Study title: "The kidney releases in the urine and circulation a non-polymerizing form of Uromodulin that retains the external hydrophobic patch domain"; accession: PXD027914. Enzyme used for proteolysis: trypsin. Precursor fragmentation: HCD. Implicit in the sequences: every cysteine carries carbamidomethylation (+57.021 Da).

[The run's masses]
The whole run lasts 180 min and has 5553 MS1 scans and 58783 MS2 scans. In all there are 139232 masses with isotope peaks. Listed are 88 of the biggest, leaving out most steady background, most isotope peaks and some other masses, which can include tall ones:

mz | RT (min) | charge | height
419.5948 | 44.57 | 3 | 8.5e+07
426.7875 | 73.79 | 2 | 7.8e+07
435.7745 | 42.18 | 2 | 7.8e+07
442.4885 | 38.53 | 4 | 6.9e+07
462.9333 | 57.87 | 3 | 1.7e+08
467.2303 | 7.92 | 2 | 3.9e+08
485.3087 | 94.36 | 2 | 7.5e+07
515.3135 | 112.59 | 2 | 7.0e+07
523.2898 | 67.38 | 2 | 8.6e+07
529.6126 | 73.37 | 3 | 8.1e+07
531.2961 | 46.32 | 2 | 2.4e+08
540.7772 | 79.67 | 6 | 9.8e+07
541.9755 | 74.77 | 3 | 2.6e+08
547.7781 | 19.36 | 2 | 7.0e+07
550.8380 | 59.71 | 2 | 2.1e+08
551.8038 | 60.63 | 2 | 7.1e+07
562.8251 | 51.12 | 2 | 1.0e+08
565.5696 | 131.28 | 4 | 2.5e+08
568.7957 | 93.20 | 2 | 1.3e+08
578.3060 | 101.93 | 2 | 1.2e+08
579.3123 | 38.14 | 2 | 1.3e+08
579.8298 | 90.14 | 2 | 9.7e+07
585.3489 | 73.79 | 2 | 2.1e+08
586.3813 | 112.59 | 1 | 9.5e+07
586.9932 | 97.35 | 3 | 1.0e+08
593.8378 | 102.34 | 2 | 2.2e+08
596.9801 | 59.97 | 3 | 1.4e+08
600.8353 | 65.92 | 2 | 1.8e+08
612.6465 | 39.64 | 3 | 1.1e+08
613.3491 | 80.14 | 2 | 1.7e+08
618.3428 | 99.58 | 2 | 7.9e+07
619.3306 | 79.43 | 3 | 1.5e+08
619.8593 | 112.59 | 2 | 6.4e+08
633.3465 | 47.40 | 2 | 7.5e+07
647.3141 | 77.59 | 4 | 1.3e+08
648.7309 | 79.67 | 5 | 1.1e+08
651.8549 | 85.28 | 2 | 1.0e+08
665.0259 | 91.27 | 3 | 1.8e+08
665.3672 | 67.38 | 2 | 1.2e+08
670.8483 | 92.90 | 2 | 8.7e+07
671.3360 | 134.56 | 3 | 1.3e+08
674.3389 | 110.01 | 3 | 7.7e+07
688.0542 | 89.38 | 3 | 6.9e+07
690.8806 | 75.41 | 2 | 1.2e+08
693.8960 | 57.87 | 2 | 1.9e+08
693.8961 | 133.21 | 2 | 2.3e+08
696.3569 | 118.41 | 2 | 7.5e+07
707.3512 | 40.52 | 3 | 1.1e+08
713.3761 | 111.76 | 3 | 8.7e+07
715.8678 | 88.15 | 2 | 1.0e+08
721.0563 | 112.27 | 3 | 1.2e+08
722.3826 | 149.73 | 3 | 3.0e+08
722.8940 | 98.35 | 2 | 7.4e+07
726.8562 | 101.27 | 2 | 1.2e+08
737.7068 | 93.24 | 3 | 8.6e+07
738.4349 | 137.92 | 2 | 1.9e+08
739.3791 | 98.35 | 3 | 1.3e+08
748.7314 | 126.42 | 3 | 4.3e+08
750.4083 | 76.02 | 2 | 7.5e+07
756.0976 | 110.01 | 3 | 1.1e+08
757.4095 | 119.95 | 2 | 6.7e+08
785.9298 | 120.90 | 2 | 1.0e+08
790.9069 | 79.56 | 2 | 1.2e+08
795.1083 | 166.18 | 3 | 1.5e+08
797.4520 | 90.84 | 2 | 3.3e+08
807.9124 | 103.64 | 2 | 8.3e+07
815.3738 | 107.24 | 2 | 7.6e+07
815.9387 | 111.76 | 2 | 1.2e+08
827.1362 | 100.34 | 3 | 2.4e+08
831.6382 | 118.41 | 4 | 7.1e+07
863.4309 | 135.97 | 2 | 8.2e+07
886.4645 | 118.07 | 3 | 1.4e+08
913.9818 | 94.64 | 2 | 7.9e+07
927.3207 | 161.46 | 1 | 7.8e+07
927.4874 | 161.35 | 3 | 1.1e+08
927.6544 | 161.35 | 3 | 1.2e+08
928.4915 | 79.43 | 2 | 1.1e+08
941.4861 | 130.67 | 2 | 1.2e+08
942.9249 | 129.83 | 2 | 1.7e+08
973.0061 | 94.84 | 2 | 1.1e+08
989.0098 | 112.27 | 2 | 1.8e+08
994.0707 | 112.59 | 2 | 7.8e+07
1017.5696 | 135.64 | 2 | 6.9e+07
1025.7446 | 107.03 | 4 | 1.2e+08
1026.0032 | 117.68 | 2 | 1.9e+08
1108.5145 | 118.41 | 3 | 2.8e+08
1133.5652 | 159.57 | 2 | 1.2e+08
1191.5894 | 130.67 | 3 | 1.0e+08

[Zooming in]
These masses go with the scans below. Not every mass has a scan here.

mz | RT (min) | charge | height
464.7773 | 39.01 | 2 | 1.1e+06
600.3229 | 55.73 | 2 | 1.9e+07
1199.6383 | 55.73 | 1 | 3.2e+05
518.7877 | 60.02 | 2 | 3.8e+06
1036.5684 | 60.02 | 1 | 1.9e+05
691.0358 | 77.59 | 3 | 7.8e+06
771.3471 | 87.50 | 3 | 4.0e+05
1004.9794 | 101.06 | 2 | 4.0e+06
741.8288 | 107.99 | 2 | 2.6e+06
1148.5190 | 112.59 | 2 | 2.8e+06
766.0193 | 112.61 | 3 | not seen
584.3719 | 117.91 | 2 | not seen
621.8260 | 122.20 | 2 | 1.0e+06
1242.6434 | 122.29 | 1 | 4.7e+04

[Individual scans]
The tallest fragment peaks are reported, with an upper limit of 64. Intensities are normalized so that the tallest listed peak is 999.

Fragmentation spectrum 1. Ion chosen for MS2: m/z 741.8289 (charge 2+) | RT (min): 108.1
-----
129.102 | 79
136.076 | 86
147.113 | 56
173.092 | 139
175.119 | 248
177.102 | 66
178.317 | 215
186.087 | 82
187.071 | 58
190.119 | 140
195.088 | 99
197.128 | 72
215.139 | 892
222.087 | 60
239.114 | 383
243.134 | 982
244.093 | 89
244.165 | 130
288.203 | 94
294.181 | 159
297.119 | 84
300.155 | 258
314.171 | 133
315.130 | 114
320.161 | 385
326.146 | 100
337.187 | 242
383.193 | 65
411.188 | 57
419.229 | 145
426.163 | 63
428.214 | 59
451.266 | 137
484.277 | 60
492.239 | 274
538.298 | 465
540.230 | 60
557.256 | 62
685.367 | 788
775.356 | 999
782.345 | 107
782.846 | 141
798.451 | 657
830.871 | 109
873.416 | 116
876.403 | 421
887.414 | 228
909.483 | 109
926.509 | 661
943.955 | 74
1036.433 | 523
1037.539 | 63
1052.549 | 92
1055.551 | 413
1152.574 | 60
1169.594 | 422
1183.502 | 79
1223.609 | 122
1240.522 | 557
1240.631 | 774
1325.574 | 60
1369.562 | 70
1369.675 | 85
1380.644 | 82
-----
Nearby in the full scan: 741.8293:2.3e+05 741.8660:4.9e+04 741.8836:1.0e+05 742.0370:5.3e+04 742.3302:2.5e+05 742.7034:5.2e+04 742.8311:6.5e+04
Interpretation: IEGFCTPADWMR - firm, 99%
Ion assignments: 175.119 [y(1) +R] | 492.239 [y(3) +WM] | 775.356 [y(6) +PAD] | 1036.433 [y(8) +CT] | 1183.502 [y(9) +F] | 1240.522 [y(10) +G] | 1369.562 [y(11) +E] | 243.134 [b(2) +IE] | 300.155 [b(3) +G] | 215.139 [a(2)]

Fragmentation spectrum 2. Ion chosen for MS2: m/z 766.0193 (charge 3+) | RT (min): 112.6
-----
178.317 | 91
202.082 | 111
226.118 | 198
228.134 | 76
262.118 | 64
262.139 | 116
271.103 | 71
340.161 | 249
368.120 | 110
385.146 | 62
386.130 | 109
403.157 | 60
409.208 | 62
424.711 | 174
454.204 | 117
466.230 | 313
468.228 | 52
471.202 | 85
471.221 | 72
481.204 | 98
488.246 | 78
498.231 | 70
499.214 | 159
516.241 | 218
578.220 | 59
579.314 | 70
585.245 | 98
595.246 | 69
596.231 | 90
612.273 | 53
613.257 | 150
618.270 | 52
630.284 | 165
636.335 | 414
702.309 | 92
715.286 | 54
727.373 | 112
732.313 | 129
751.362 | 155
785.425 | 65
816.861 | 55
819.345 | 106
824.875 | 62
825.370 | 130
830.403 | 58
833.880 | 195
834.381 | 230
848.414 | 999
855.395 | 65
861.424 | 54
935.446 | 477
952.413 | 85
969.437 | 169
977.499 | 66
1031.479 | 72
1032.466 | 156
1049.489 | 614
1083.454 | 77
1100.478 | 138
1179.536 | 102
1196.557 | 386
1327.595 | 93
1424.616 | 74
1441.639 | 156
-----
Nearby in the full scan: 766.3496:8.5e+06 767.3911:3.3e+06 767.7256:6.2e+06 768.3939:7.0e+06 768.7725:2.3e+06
Interpretation: GGSSNINPQNMFNSPDGLGFDK - firm, 99%
Ion assignments: 262.139 [y(2) +DK] | 409.208 [y(3) +F] | 466.230 [y(4) +G] | 579.314 [y(5) +L] | 636.335 [y(6) +G] | 751.362 [y(7) +D] | 848.414 [y(8) +P] | 424.711 [y(8)(2+)] | 935.446 [y(9) +S] | 468.228 [y(9)(2+)] | 1049.489 [y(10) +N] | 1196.557 [y(11) +F] | 1327.595 [y(12) +M] | 1441.639 [y(13) +N] | 833.880 [y(15)(2+) +PQ] | 202.082 [b(3) +GGS] | 403.157 [b(5) +SN] | 516.241 [b(6) +I] | 630.284 [b(7) +N] | 855.395 [b(9) +PQ] | 969.437 [b(10) +N] | 1100.478 [b(11) +M] | 830.403 [y(8)-H2O] | 1031.479 [y(10)-H2O] | 1032.466 [y(10)-NH3] | 1179.536 [y(11)-NH3] | 1424.616 [y(13)-NH3] | 824.875 [y(15)-H2O(2+)] | 825.370 [y(15)-NH3(2+)] | 271.103 [b(4)-H2O] | 385.146 [b(5)-H2O] | 386.130 [b(5)-NH3] | 498.231 [b(6)-H2O] | 499.214 [b(6)-NH3] | 612.273 [b(7)-H2O] | 613.257 [b(7)-NH3] | 952.413 [b(10)-NH3] | 1083.454 [b(11)-NH3] | 488.246 [a(6)] | 226.118 [int(PQ)] | 228.134 [int(NI)] | 262.118 [int(FN)] | 340.161 [int(NPQ)] | 454.204 [int(NPQN)] | 471.202 [int(PQNM)] | 618.270 [int(PQNMF)] | 732.313 [int(PQNMFN)] | 834.381 [y(15)(2+)+i]

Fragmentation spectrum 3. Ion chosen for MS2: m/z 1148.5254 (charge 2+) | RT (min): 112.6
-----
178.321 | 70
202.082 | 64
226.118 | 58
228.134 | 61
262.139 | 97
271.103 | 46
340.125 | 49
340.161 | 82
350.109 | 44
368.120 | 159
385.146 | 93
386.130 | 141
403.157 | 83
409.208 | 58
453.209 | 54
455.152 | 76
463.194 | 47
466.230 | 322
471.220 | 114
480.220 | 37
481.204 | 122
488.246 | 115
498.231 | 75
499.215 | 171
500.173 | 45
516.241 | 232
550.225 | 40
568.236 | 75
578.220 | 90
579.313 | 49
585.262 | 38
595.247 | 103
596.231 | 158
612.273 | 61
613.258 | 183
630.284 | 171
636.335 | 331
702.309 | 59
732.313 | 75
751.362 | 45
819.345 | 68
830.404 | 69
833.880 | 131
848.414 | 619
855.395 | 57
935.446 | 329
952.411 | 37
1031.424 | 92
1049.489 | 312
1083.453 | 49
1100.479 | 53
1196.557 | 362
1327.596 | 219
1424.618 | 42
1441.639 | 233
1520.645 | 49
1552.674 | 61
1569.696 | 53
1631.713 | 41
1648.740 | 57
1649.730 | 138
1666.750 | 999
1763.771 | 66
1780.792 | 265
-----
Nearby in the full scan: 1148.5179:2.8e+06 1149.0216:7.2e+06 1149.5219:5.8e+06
The same neutral mass as scan 2, in a different charge state and at about the same time. Recurring here: scan 2's y(7), y(8), y(9), y(10), y(11), y(12), y(13) and y(15)(2+).
Interpretation: GGSSNINPQNMFNSPDGLGFDK - firm, 99%
Ion assignments: 262.139 [y(2) +DK] | 409.208 [y(3) +F] | 466.230 [y(4) +G] | 579.313 [y(5) +L] | 636.335 [y(6) +G] | 751.362 [y(7) +D] | 848.414 [y(8) +P] | 935.446 [y(9) +S] | 1049.489 [y(10) +N] | 1196.557 [y(11) +F] | 1327.596 [y(12) +M] | 1441.639 [y(13) +N] | 1569.696 [y(14) +Q] | 1666.750 [y(15) +P] | 833.880 [y(15)(2+)] | 1780.792 [y(16) +N] | 202.082 [b(3) +GGS] | 403.157 [b(5) +SN] | 516.241 [b(6) +I] | 630.284 [b(7) +N] | 855.395 [b(9) +PQ] | 1100.479 [b(11) +NM] | 830.404 [y(8)-H2O] | 1424.618 [y(13)-NH3] | 1552.674 [y(14)-NH3] | 1648.740 [y(15)-H2O] | 1649.730 [y(15)-NH3] | 1763.771 [y(16)-NH3] | 271.103 [b(4)-H2O] | 385.146 [b(5)-H2O] | 386.130 [b(5)-NH3] | 498.231 [b(6)-H2O] | 499.215 [b(6)-NH3] | 612.273 [b(7)-H2O] | 613.258 [b(7)-NH3] | 952.411 [b(10)-NH3] | 1083.453 [b(11)-NH3] | 488.246 [a(6)] | 226.118 [int(PQ)] | 228.134 [int(NI)] | 340.161 [int(NPQ)] | 732.313 [int(PQNMFN)]

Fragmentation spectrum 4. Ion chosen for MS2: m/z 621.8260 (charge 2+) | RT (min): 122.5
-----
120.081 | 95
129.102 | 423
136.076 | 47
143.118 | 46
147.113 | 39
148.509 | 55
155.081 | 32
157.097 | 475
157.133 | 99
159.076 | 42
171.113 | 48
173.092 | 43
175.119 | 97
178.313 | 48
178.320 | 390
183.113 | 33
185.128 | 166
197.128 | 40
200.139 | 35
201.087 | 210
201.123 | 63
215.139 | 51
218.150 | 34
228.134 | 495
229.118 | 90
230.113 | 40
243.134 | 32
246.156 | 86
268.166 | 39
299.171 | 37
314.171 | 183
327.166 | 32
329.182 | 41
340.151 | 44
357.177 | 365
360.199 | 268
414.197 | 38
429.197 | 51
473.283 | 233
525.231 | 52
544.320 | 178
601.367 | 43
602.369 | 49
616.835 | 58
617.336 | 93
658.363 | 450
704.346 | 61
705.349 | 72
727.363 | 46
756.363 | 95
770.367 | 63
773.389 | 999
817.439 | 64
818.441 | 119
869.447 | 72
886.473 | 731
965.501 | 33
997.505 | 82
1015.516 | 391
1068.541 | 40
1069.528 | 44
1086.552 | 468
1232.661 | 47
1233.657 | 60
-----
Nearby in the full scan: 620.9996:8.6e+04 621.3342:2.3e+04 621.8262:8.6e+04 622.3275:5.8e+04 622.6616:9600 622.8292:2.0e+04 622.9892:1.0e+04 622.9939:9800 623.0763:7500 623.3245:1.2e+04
Interpretation: (carb)-LAELDNAINAR - good, 85% / another sequence or form - speculative, 15%
Ion assignments: 175.119 [y(1) +R] | 246.156 [y(2) +A] | 360.199 [y(3) +N] | 473.283 [y(4) +I] | 544.320 [y(5) +A] | 658.363 [y(6) +N] | 773.389 [y(7) +D] | 886.473 [y(8) +L] | 1015.516 [y(9) +E] | 1086.552 [y(10) +A] | 157.097 [b(1) +(carb)-L] | 228.134 [b(2) +A] | 357.177 [b(3) +E] | 770.367 [b(7)] | 1068.541 [b(10) +INA] | 756.363 [y(7)-NH3] | 869.447 [y(8)-NH3] | 1069.528 [y(10)-NH3] | 129.102 [a(1)] | 200.139 [a(2)] | 329.182 [a(3)] | 157.133 [int(AI-CO)] | 173.092 [int(AE-CO)] | 185.128 [int(AI)] | 201.087 [int(AE)] | 201.123 [int(LD-CO)] | 215.139 [int(EL-CO)] | 229.118 [int(LD)] | 243.134 [int(EL)] | 299.171 [int(NAI)] | 314.171 [int(AEL)] | 414.197 [int(LDNA)] | 429.197 [int(AELD)]

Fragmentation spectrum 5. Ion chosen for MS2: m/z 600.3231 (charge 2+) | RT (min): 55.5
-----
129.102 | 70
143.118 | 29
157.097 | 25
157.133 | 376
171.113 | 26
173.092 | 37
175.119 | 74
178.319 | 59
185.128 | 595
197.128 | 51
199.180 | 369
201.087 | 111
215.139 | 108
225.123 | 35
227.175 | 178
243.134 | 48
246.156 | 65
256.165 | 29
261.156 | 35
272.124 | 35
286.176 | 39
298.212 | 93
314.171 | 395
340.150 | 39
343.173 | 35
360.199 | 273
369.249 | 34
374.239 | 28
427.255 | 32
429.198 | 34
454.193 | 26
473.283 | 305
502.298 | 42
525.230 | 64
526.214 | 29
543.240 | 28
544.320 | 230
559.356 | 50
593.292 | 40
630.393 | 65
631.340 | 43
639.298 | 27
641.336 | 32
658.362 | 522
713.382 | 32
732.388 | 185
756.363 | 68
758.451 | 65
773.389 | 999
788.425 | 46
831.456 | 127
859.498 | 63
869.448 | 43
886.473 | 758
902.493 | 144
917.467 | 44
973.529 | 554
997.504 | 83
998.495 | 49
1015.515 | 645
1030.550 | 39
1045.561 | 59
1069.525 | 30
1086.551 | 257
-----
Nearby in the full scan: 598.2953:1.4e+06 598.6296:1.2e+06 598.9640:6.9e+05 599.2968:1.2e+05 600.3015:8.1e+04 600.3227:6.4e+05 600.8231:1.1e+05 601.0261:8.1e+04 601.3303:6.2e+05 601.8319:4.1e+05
Relative to scan 4, this peptide measures about 43.01 Da lighter. The peaks in common include scan 4's y(3), y(4), y(5), y(6), y(7), y(8), y(9) and y(10). Moved by the same mass: that scan's b(2) to 185.128, b(3) to 314.171.
Interpretation: LAELDNAINAR - firm, 99%
Ion assignments: 175.119 [y(1) +R] | 246.156 [y(2) +A] | 360.199 [y(3) +N] | 473.283 [y(4) +I] | 544.320 [y(5) +A] | 658.362 [y(6) +N] | 773.389 [y(7) +D] | 886.473 [y(8) +L] | 1015.515 [y(9) +E] | 1086.551 [y(10) +A] | 185.128 [b(2) +LA] | 314.171 [b(3) +E] | 427.255 [b(4) +L] | 343.173 [y(3)-NH3] | 641.336 [y(6)-NH3] | 756.363 [y(7)-NH3] | 869.448 [y(8)-NH3] | 997.504 [y(9)-H2O] | 998.495 [y(9)-NH3] | 1069.525 [y(10)-NH3] | 639.298 [b(6)-NH3] | 157.133 [a(2)] | 286.176 [a(3)] | 173.092 [int(AE-CO)] | 201.087 [int(AE)] | 215.139 [int(EL-CO)] | 225.123 [int(EL-H2O)] | 243.134 [int(EL)] | 429.198 [int(AELD)]
Looks chimeric with: IIAAVTEQLNK, charge 2, m/z 600.35; its peaks: 227.175 [b(2)] | 261.156 [y(2)] | 298.212 [b(3)] | 369.249 [b(4)] | 374.239 [y(3)] | 502.298 [y(4)] | 631.340 [y(5)] | 732.388 [y(6)] | 831.456 [y(7)] | 902.493 [y(8)] | 973.529 [y(9)]

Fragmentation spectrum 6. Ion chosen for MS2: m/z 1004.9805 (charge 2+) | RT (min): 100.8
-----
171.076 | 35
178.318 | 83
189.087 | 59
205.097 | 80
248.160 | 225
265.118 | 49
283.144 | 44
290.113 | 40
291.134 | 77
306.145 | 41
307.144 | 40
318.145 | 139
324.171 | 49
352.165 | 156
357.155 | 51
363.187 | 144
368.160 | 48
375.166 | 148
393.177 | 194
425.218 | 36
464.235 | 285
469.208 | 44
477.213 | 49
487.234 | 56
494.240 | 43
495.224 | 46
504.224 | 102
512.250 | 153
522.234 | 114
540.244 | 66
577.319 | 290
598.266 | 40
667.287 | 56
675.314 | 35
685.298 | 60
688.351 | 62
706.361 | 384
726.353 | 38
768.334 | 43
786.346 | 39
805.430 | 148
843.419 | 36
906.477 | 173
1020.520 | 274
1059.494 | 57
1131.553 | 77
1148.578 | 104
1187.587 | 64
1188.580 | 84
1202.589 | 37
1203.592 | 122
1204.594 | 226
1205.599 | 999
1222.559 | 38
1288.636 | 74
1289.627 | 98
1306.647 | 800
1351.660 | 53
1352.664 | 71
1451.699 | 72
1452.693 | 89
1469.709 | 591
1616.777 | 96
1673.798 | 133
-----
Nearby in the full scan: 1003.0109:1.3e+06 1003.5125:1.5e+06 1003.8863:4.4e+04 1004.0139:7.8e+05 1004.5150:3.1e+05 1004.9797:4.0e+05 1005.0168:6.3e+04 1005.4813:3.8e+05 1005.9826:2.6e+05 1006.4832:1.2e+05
Interpretation: STFGFYTGQNTVELTDTK - firm, 99%
Ion assignments: 248.160 [y(2) +TK] | 363.187 [y(3) +D] | 464.235 [y(4) +T] | 577.319 [y(5) +L] | 706.361 [y(6) +E] | 805.430 [y(7) +V] | 906.477 [y(8) +T] | 1020.520 [y(9) +N] | 1148.578 [y(10) +Q] | 1205.599 [y(11) +G] | 1306.647 [y(12) +T] | 1469.709 [y(13) +Y] | 1616.777 [y(14) +F] | 1673.798 [y(15) +G] | 189.087 [b(2) +ST] | 393.177 [b(4) +FG] | 540.244 [b(5) +F] | 688.351 [y(6)-H2O] | 1131.553 [y(10)-NH3] | 1187.587 [y(11)-H2O] | 1188.580 [y(11)-NH3] | 1288.636 [y(12)-H2O] | 1289.627 [y(12)-NH3] | 1451.699 [y(13)-H2O] | 1452.693 [y(13)-NH3] | 726.353 [y(13)-H2O(2+)] | 171.076 [b(2)-H2O] | 318.145 [b(3)-H2O] | 375.166 [b(4)-H2O] | 522.234 [b(5)-H2O] | 685.298 [b(6)-H2O] | 786.346 [b(7)-H2O] | 512.250 [a(5)] | 205.097 [int(FG)] | 265.118 [int(YT)] | 306.145 [int(TFG)] | 352.165 [int(FGF)] | 368.160 [int(GFY)] | 469.208 [int(GFYT)]

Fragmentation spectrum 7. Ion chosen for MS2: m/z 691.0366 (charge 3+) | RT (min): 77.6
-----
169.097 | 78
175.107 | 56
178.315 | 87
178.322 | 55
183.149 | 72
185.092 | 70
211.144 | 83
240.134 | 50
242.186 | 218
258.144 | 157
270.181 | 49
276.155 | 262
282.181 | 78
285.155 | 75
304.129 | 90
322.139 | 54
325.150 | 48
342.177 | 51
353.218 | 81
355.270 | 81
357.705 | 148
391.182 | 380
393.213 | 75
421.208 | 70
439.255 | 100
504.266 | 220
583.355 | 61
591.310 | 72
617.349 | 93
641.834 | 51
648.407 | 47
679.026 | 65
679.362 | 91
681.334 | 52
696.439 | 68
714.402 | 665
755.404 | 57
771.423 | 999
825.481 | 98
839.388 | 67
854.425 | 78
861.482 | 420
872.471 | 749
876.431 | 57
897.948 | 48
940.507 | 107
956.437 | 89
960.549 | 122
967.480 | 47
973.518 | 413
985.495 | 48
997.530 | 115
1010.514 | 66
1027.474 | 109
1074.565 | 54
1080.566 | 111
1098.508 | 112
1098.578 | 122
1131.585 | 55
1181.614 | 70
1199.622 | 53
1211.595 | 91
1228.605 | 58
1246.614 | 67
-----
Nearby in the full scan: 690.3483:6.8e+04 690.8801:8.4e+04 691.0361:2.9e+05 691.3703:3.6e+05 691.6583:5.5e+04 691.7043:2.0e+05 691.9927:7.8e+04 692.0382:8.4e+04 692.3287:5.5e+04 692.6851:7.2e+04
Interpretation: LKIGNGLEDGTTTGPLIDEK - firm, 99%
Ion assignments: 276.155 [y(2) +EK] | 391.182 [y(3) +D] | 504.266 [y(4) +I] | 617.349 [y(5) +L] | 714.402 [y(6) +P] | 357.705 [y(6)(2+)] | 771.423 [y(7) +G] | 872.471 [y(8) +T] | 973.518 [y(9) +T] | 1074.565 [y(10) +T] | 1131.585 [y(11) +G] | 1246.614 [y(12) +D] | 242.186 [b(2) +LK] | 355.270 [b(3) +I] | 583.355 [b(6) +GNG] | 696.439 [b(7) +L] | 825.481 [b(8) +E] | 940.507 [b(9) +D] | 997.530 [b(10) +G] | 1098.578 [b(11) +T] | 1199.622 [b(12) +T] | 258.144 [y(2)-H2O] | 1228.605 [y(12)-H2O] | 1080.566 [b(11)-H2O] | 1181.614 [b(12)-H2O] | 591.310 [b(12)-H2O(2+)] | 641.834 [b(13)-H2O(2+)] | 183.149 [int(PL-CO)] | 211.144 [int(PL)] | 285.155 [int(IGN)] | 342.177 [int(IGNG)] | 439.255 [int(PLID)]

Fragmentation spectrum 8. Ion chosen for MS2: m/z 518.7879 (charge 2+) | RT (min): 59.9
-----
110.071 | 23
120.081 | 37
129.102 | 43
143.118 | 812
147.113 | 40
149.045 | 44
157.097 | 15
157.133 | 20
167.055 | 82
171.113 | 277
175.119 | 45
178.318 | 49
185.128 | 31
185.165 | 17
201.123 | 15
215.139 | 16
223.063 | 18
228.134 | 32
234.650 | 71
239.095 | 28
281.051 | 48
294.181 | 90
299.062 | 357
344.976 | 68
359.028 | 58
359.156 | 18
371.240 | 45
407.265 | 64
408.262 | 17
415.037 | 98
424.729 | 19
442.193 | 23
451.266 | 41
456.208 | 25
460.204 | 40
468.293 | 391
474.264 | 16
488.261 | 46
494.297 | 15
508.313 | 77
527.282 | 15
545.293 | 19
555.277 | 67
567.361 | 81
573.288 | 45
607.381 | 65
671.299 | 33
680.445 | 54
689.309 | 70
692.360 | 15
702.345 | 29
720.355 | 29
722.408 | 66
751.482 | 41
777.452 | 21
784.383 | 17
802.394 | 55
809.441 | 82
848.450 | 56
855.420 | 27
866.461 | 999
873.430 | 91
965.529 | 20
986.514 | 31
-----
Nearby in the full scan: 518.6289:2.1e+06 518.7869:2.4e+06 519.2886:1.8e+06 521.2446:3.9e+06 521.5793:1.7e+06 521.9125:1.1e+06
Interpretation: AVGSDVTLFK - firm, 99%
Ion assignments: 147.113 [y(1) +K] | 294.181 [y(2) +F] | 407.265 [y(3) +L] | 508.313 [y(4) +T] | 607.381 [y(5) +V] | 722.408 [y(6) +D] | 809.441 [y(7) +S] | 866.461 [y(8) +G] | 965.529 [y(9) +V] | 171.113 [b(2) +AV] | 228.134 [b(3) +G] | 129.102 [y(1)-H2O] | 848.450 [y(8)-H2O] | 424.729 [y(8)-H2O(2+)] | 474.264 [y(9)-H2O(2+)] | 143.118 [a(2)] | 157.097 [int(VG)] | 201.123 [int(VT)] | 215.139 [int(TL)] | 359.156 [int(VGSD)] | 120.081 [immonium F]

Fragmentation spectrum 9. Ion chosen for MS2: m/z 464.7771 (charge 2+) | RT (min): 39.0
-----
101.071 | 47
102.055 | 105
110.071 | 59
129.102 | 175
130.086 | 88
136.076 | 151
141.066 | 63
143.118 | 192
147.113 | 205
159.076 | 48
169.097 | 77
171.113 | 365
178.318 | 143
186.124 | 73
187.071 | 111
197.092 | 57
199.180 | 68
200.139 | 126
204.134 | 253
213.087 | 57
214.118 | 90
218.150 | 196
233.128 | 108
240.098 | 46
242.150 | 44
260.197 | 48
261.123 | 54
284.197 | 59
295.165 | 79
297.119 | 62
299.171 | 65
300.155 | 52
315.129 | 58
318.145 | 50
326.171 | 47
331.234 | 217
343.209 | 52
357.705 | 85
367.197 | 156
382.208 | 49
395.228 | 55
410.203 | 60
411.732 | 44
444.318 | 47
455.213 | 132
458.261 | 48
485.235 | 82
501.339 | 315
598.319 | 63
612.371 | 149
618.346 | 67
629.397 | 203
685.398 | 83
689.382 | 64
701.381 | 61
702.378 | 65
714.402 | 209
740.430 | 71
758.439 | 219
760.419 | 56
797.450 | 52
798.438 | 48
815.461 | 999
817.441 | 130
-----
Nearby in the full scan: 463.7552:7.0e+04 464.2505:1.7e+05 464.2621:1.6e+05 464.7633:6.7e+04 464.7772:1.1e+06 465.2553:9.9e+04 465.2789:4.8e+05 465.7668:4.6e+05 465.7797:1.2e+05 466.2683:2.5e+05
Interpretation: LGEQGLLAK - firm, 99%
Ion assignments: 147.113 [y(1) +K] | 218.150 [y(2) +A] | 331.234 [y(3) +L] | 444.318 [y(4) +L] | 501.339 [y(5) +G] | 629.397 [y(6) +Q] | 758.439 [y(7) +E] | 815.461 [y(8) +G] | 171.113 [b(2) +LG] | 300.155 [b(3) +E] | 485.235 [b(5) +QG] | 598.319 [b(6) +L] | 129.102 [y(1)-H2O] | 130.086 [y(1)-NH3] | 200.139 [y(2)-H2O] | 612.371 [y(6)-NH3] | 740.430 [y(7)-H2O] | 797.450 [y(8)-H2O] | 798.438 [y(8)-NH3] | 410.203 [b(4)-H2O] | 143.118 [a(2)] | 159.076 [int(GE-CO)] | 187.071 [int(GE)] | 284.197 [int(GLL)] | 297.119 [int(GEQ-H2O)] | 299.171 [int(QGL)] | 315.129 [int(GEQ)] | 101.071 [immonium Q] | 102.055 [immonium E]
Looks chimeric with: LGAASVDLGK, charge 2, m/z 465.77; its peaks: 204.134 [y(2)] | 242.150 [b(3)] | 618.346 [y(6)] | 689.382 [y(7)] | 760.419 [y(8)] | 817.441 [y(9)]

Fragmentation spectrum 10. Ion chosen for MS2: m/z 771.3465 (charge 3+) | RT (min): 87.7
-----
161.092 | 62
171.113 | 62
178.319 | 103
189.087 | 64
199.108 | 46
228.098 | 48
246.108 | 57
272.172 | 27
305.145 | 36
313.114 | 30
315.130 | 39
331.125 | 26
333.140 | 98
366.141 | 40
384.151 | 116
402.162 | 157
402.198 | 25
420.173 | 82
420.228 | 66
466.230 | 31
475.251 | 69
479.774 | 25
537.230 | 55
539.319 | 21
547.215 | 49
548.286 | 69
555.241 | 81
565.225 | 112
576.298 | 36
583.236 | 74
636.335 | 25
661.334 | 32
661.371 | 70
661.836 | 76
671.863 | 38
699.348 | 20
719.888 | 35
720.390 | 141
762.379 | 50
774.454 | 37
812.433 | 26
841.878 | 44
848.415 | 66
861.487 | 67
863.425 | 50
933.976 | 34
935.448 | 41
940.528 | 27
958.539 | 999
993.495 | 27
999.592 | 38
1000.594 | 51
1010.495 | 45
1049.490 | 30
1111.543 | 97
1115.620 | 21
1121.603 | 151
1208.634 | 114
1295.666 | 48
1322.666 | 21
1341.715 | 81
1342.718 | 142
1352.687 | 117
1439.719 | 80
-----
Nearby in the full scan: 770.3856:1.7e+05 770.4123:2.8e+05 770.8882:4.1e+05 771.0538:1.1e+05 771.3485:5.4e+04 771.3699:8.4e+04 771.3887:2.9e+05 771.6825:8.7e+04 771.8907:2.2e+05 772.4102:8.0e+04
Against scan 3, the neutral mass is about 15.98 Da heavier. Recurring here: scan 3's y(4), y(6), y(8), y(9) and y(10). Shifted by that mass, divided by the ion's charge: scan 3's y(15)(2+) to 841.878.
Interpretation: GGSSNINPQNM(ox)FNSPDGLGFDK - good, 90%
Ion assignments: 466.230 [y(4)] | 636.335 [y(6) +GL] | 848.415 [y(8) +PD] | 935.448 [y(9) +S] | 1049.490 [y(10) +N] | 841.878 [y(15)(2+)]

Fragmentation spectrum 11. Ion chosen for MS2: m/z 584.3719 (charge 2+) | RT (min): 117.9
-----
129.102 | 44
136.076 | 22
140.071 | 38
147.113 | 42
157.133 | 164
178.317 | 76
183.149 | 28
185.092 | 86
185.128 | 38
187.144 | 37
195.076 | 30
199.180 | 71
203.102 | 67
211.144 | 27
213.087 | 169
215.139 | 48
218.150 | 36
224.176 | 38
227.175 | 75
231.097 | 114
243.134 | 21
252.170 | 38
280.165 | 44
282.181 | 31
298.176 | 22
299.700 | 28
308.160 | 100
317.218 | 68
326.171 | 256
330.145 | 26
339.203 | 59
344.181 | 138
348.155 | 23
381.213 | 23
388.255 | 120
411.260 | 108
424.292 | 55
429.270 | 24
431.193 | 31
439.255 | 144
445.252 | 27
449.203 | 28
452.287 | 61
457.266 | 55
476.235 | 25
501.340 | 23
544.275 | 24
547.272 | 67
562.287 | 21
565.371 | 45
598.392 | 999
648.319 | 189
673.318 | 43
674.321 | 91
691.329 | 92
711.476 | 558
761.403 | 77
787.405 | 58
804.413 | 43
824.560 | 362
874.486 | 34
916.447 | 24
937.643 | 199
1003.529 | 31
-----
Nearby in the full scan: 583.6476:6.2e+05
Interpretation: ETLLLPIAGLK - firm, 99%
Ion assignments: 147.113 [y(1) +K] | 317.218 [y(3) +GL] | 388.255 [y(4) +A] | 501.340 [y(5) +I] | 598.392 [y(6) +P] | 299.700 [y(6)(2+)] | 711.476 [y(7) +L] | 824.560 [y(8) +L] | 937.643 [y(9) +L] | 231.097 [b(2) +ET] | 344.181 [b(3) +L] | 457.266 [b(4) +L] | 129.102 [y(1)-H2O] | 213.087 [b(2)-H2O] | 326.171 [b(3)-H2O] | 439.255 [b(4)-H2O] | 203.102 [a(2)] | 429.270 [a(4)] | 183.149 [int(LP-CO)] | 187.144 [int(TL-CO)] | 199.180 [int(LL-CO)] | 211.144 [int(LP)] | 215.139 [int(TL)] | 227.175 [int(LL)] | 339.203 [int(PIAG)] | 452.287 [int(PIAGL)]
Looks chimeric with: AIPSYTLEIITAEEAK, charge 3, m/z 583.65; its peaks: 185.128 [b(2)] | 218.150 [y(2)] | 282.181 [b(3)] | 476.235 [y(4)] | 547.272 [y(5)] | 648.319 [y(6)] | 761.403 [y(7)] | 874.486 [y(8)] | 1003.529 [y(9)]

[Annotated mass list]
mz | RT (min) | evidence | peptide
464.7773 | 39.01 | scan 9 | LGEQGLLAK
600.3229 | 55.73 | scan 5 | LAELDNAINAR
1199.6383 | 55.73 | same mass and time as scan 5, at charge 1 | LAELDNAINAR
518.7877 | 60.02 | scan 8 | AVGSDVTLFK
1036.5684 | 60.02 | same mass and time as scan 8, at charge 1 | AVGSDVTLFK
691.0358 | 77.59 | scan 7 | LKIGNGLEDGTTTGPLIDEK
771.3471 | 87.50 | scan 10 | GGSSNINPQNM(ox)FNSPDGLGFDK
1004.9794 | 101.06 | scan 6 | STFGFYTGQNTVELTDTK
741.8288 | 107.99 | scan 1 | IEGFCTPADWMR
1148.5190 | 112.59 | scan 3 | GGSSNINPQNMFNSPDGLGFDK
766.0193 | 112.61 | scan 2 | GGSSNINPQNMFNSPDGLGFDK
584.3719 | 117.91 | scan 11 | ETLLLPIAGLK
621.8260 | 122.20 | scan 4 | (carb)-LAELDNAINAR
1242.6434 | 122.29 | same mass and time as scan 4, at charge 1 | (carb)-LAELDNAINAR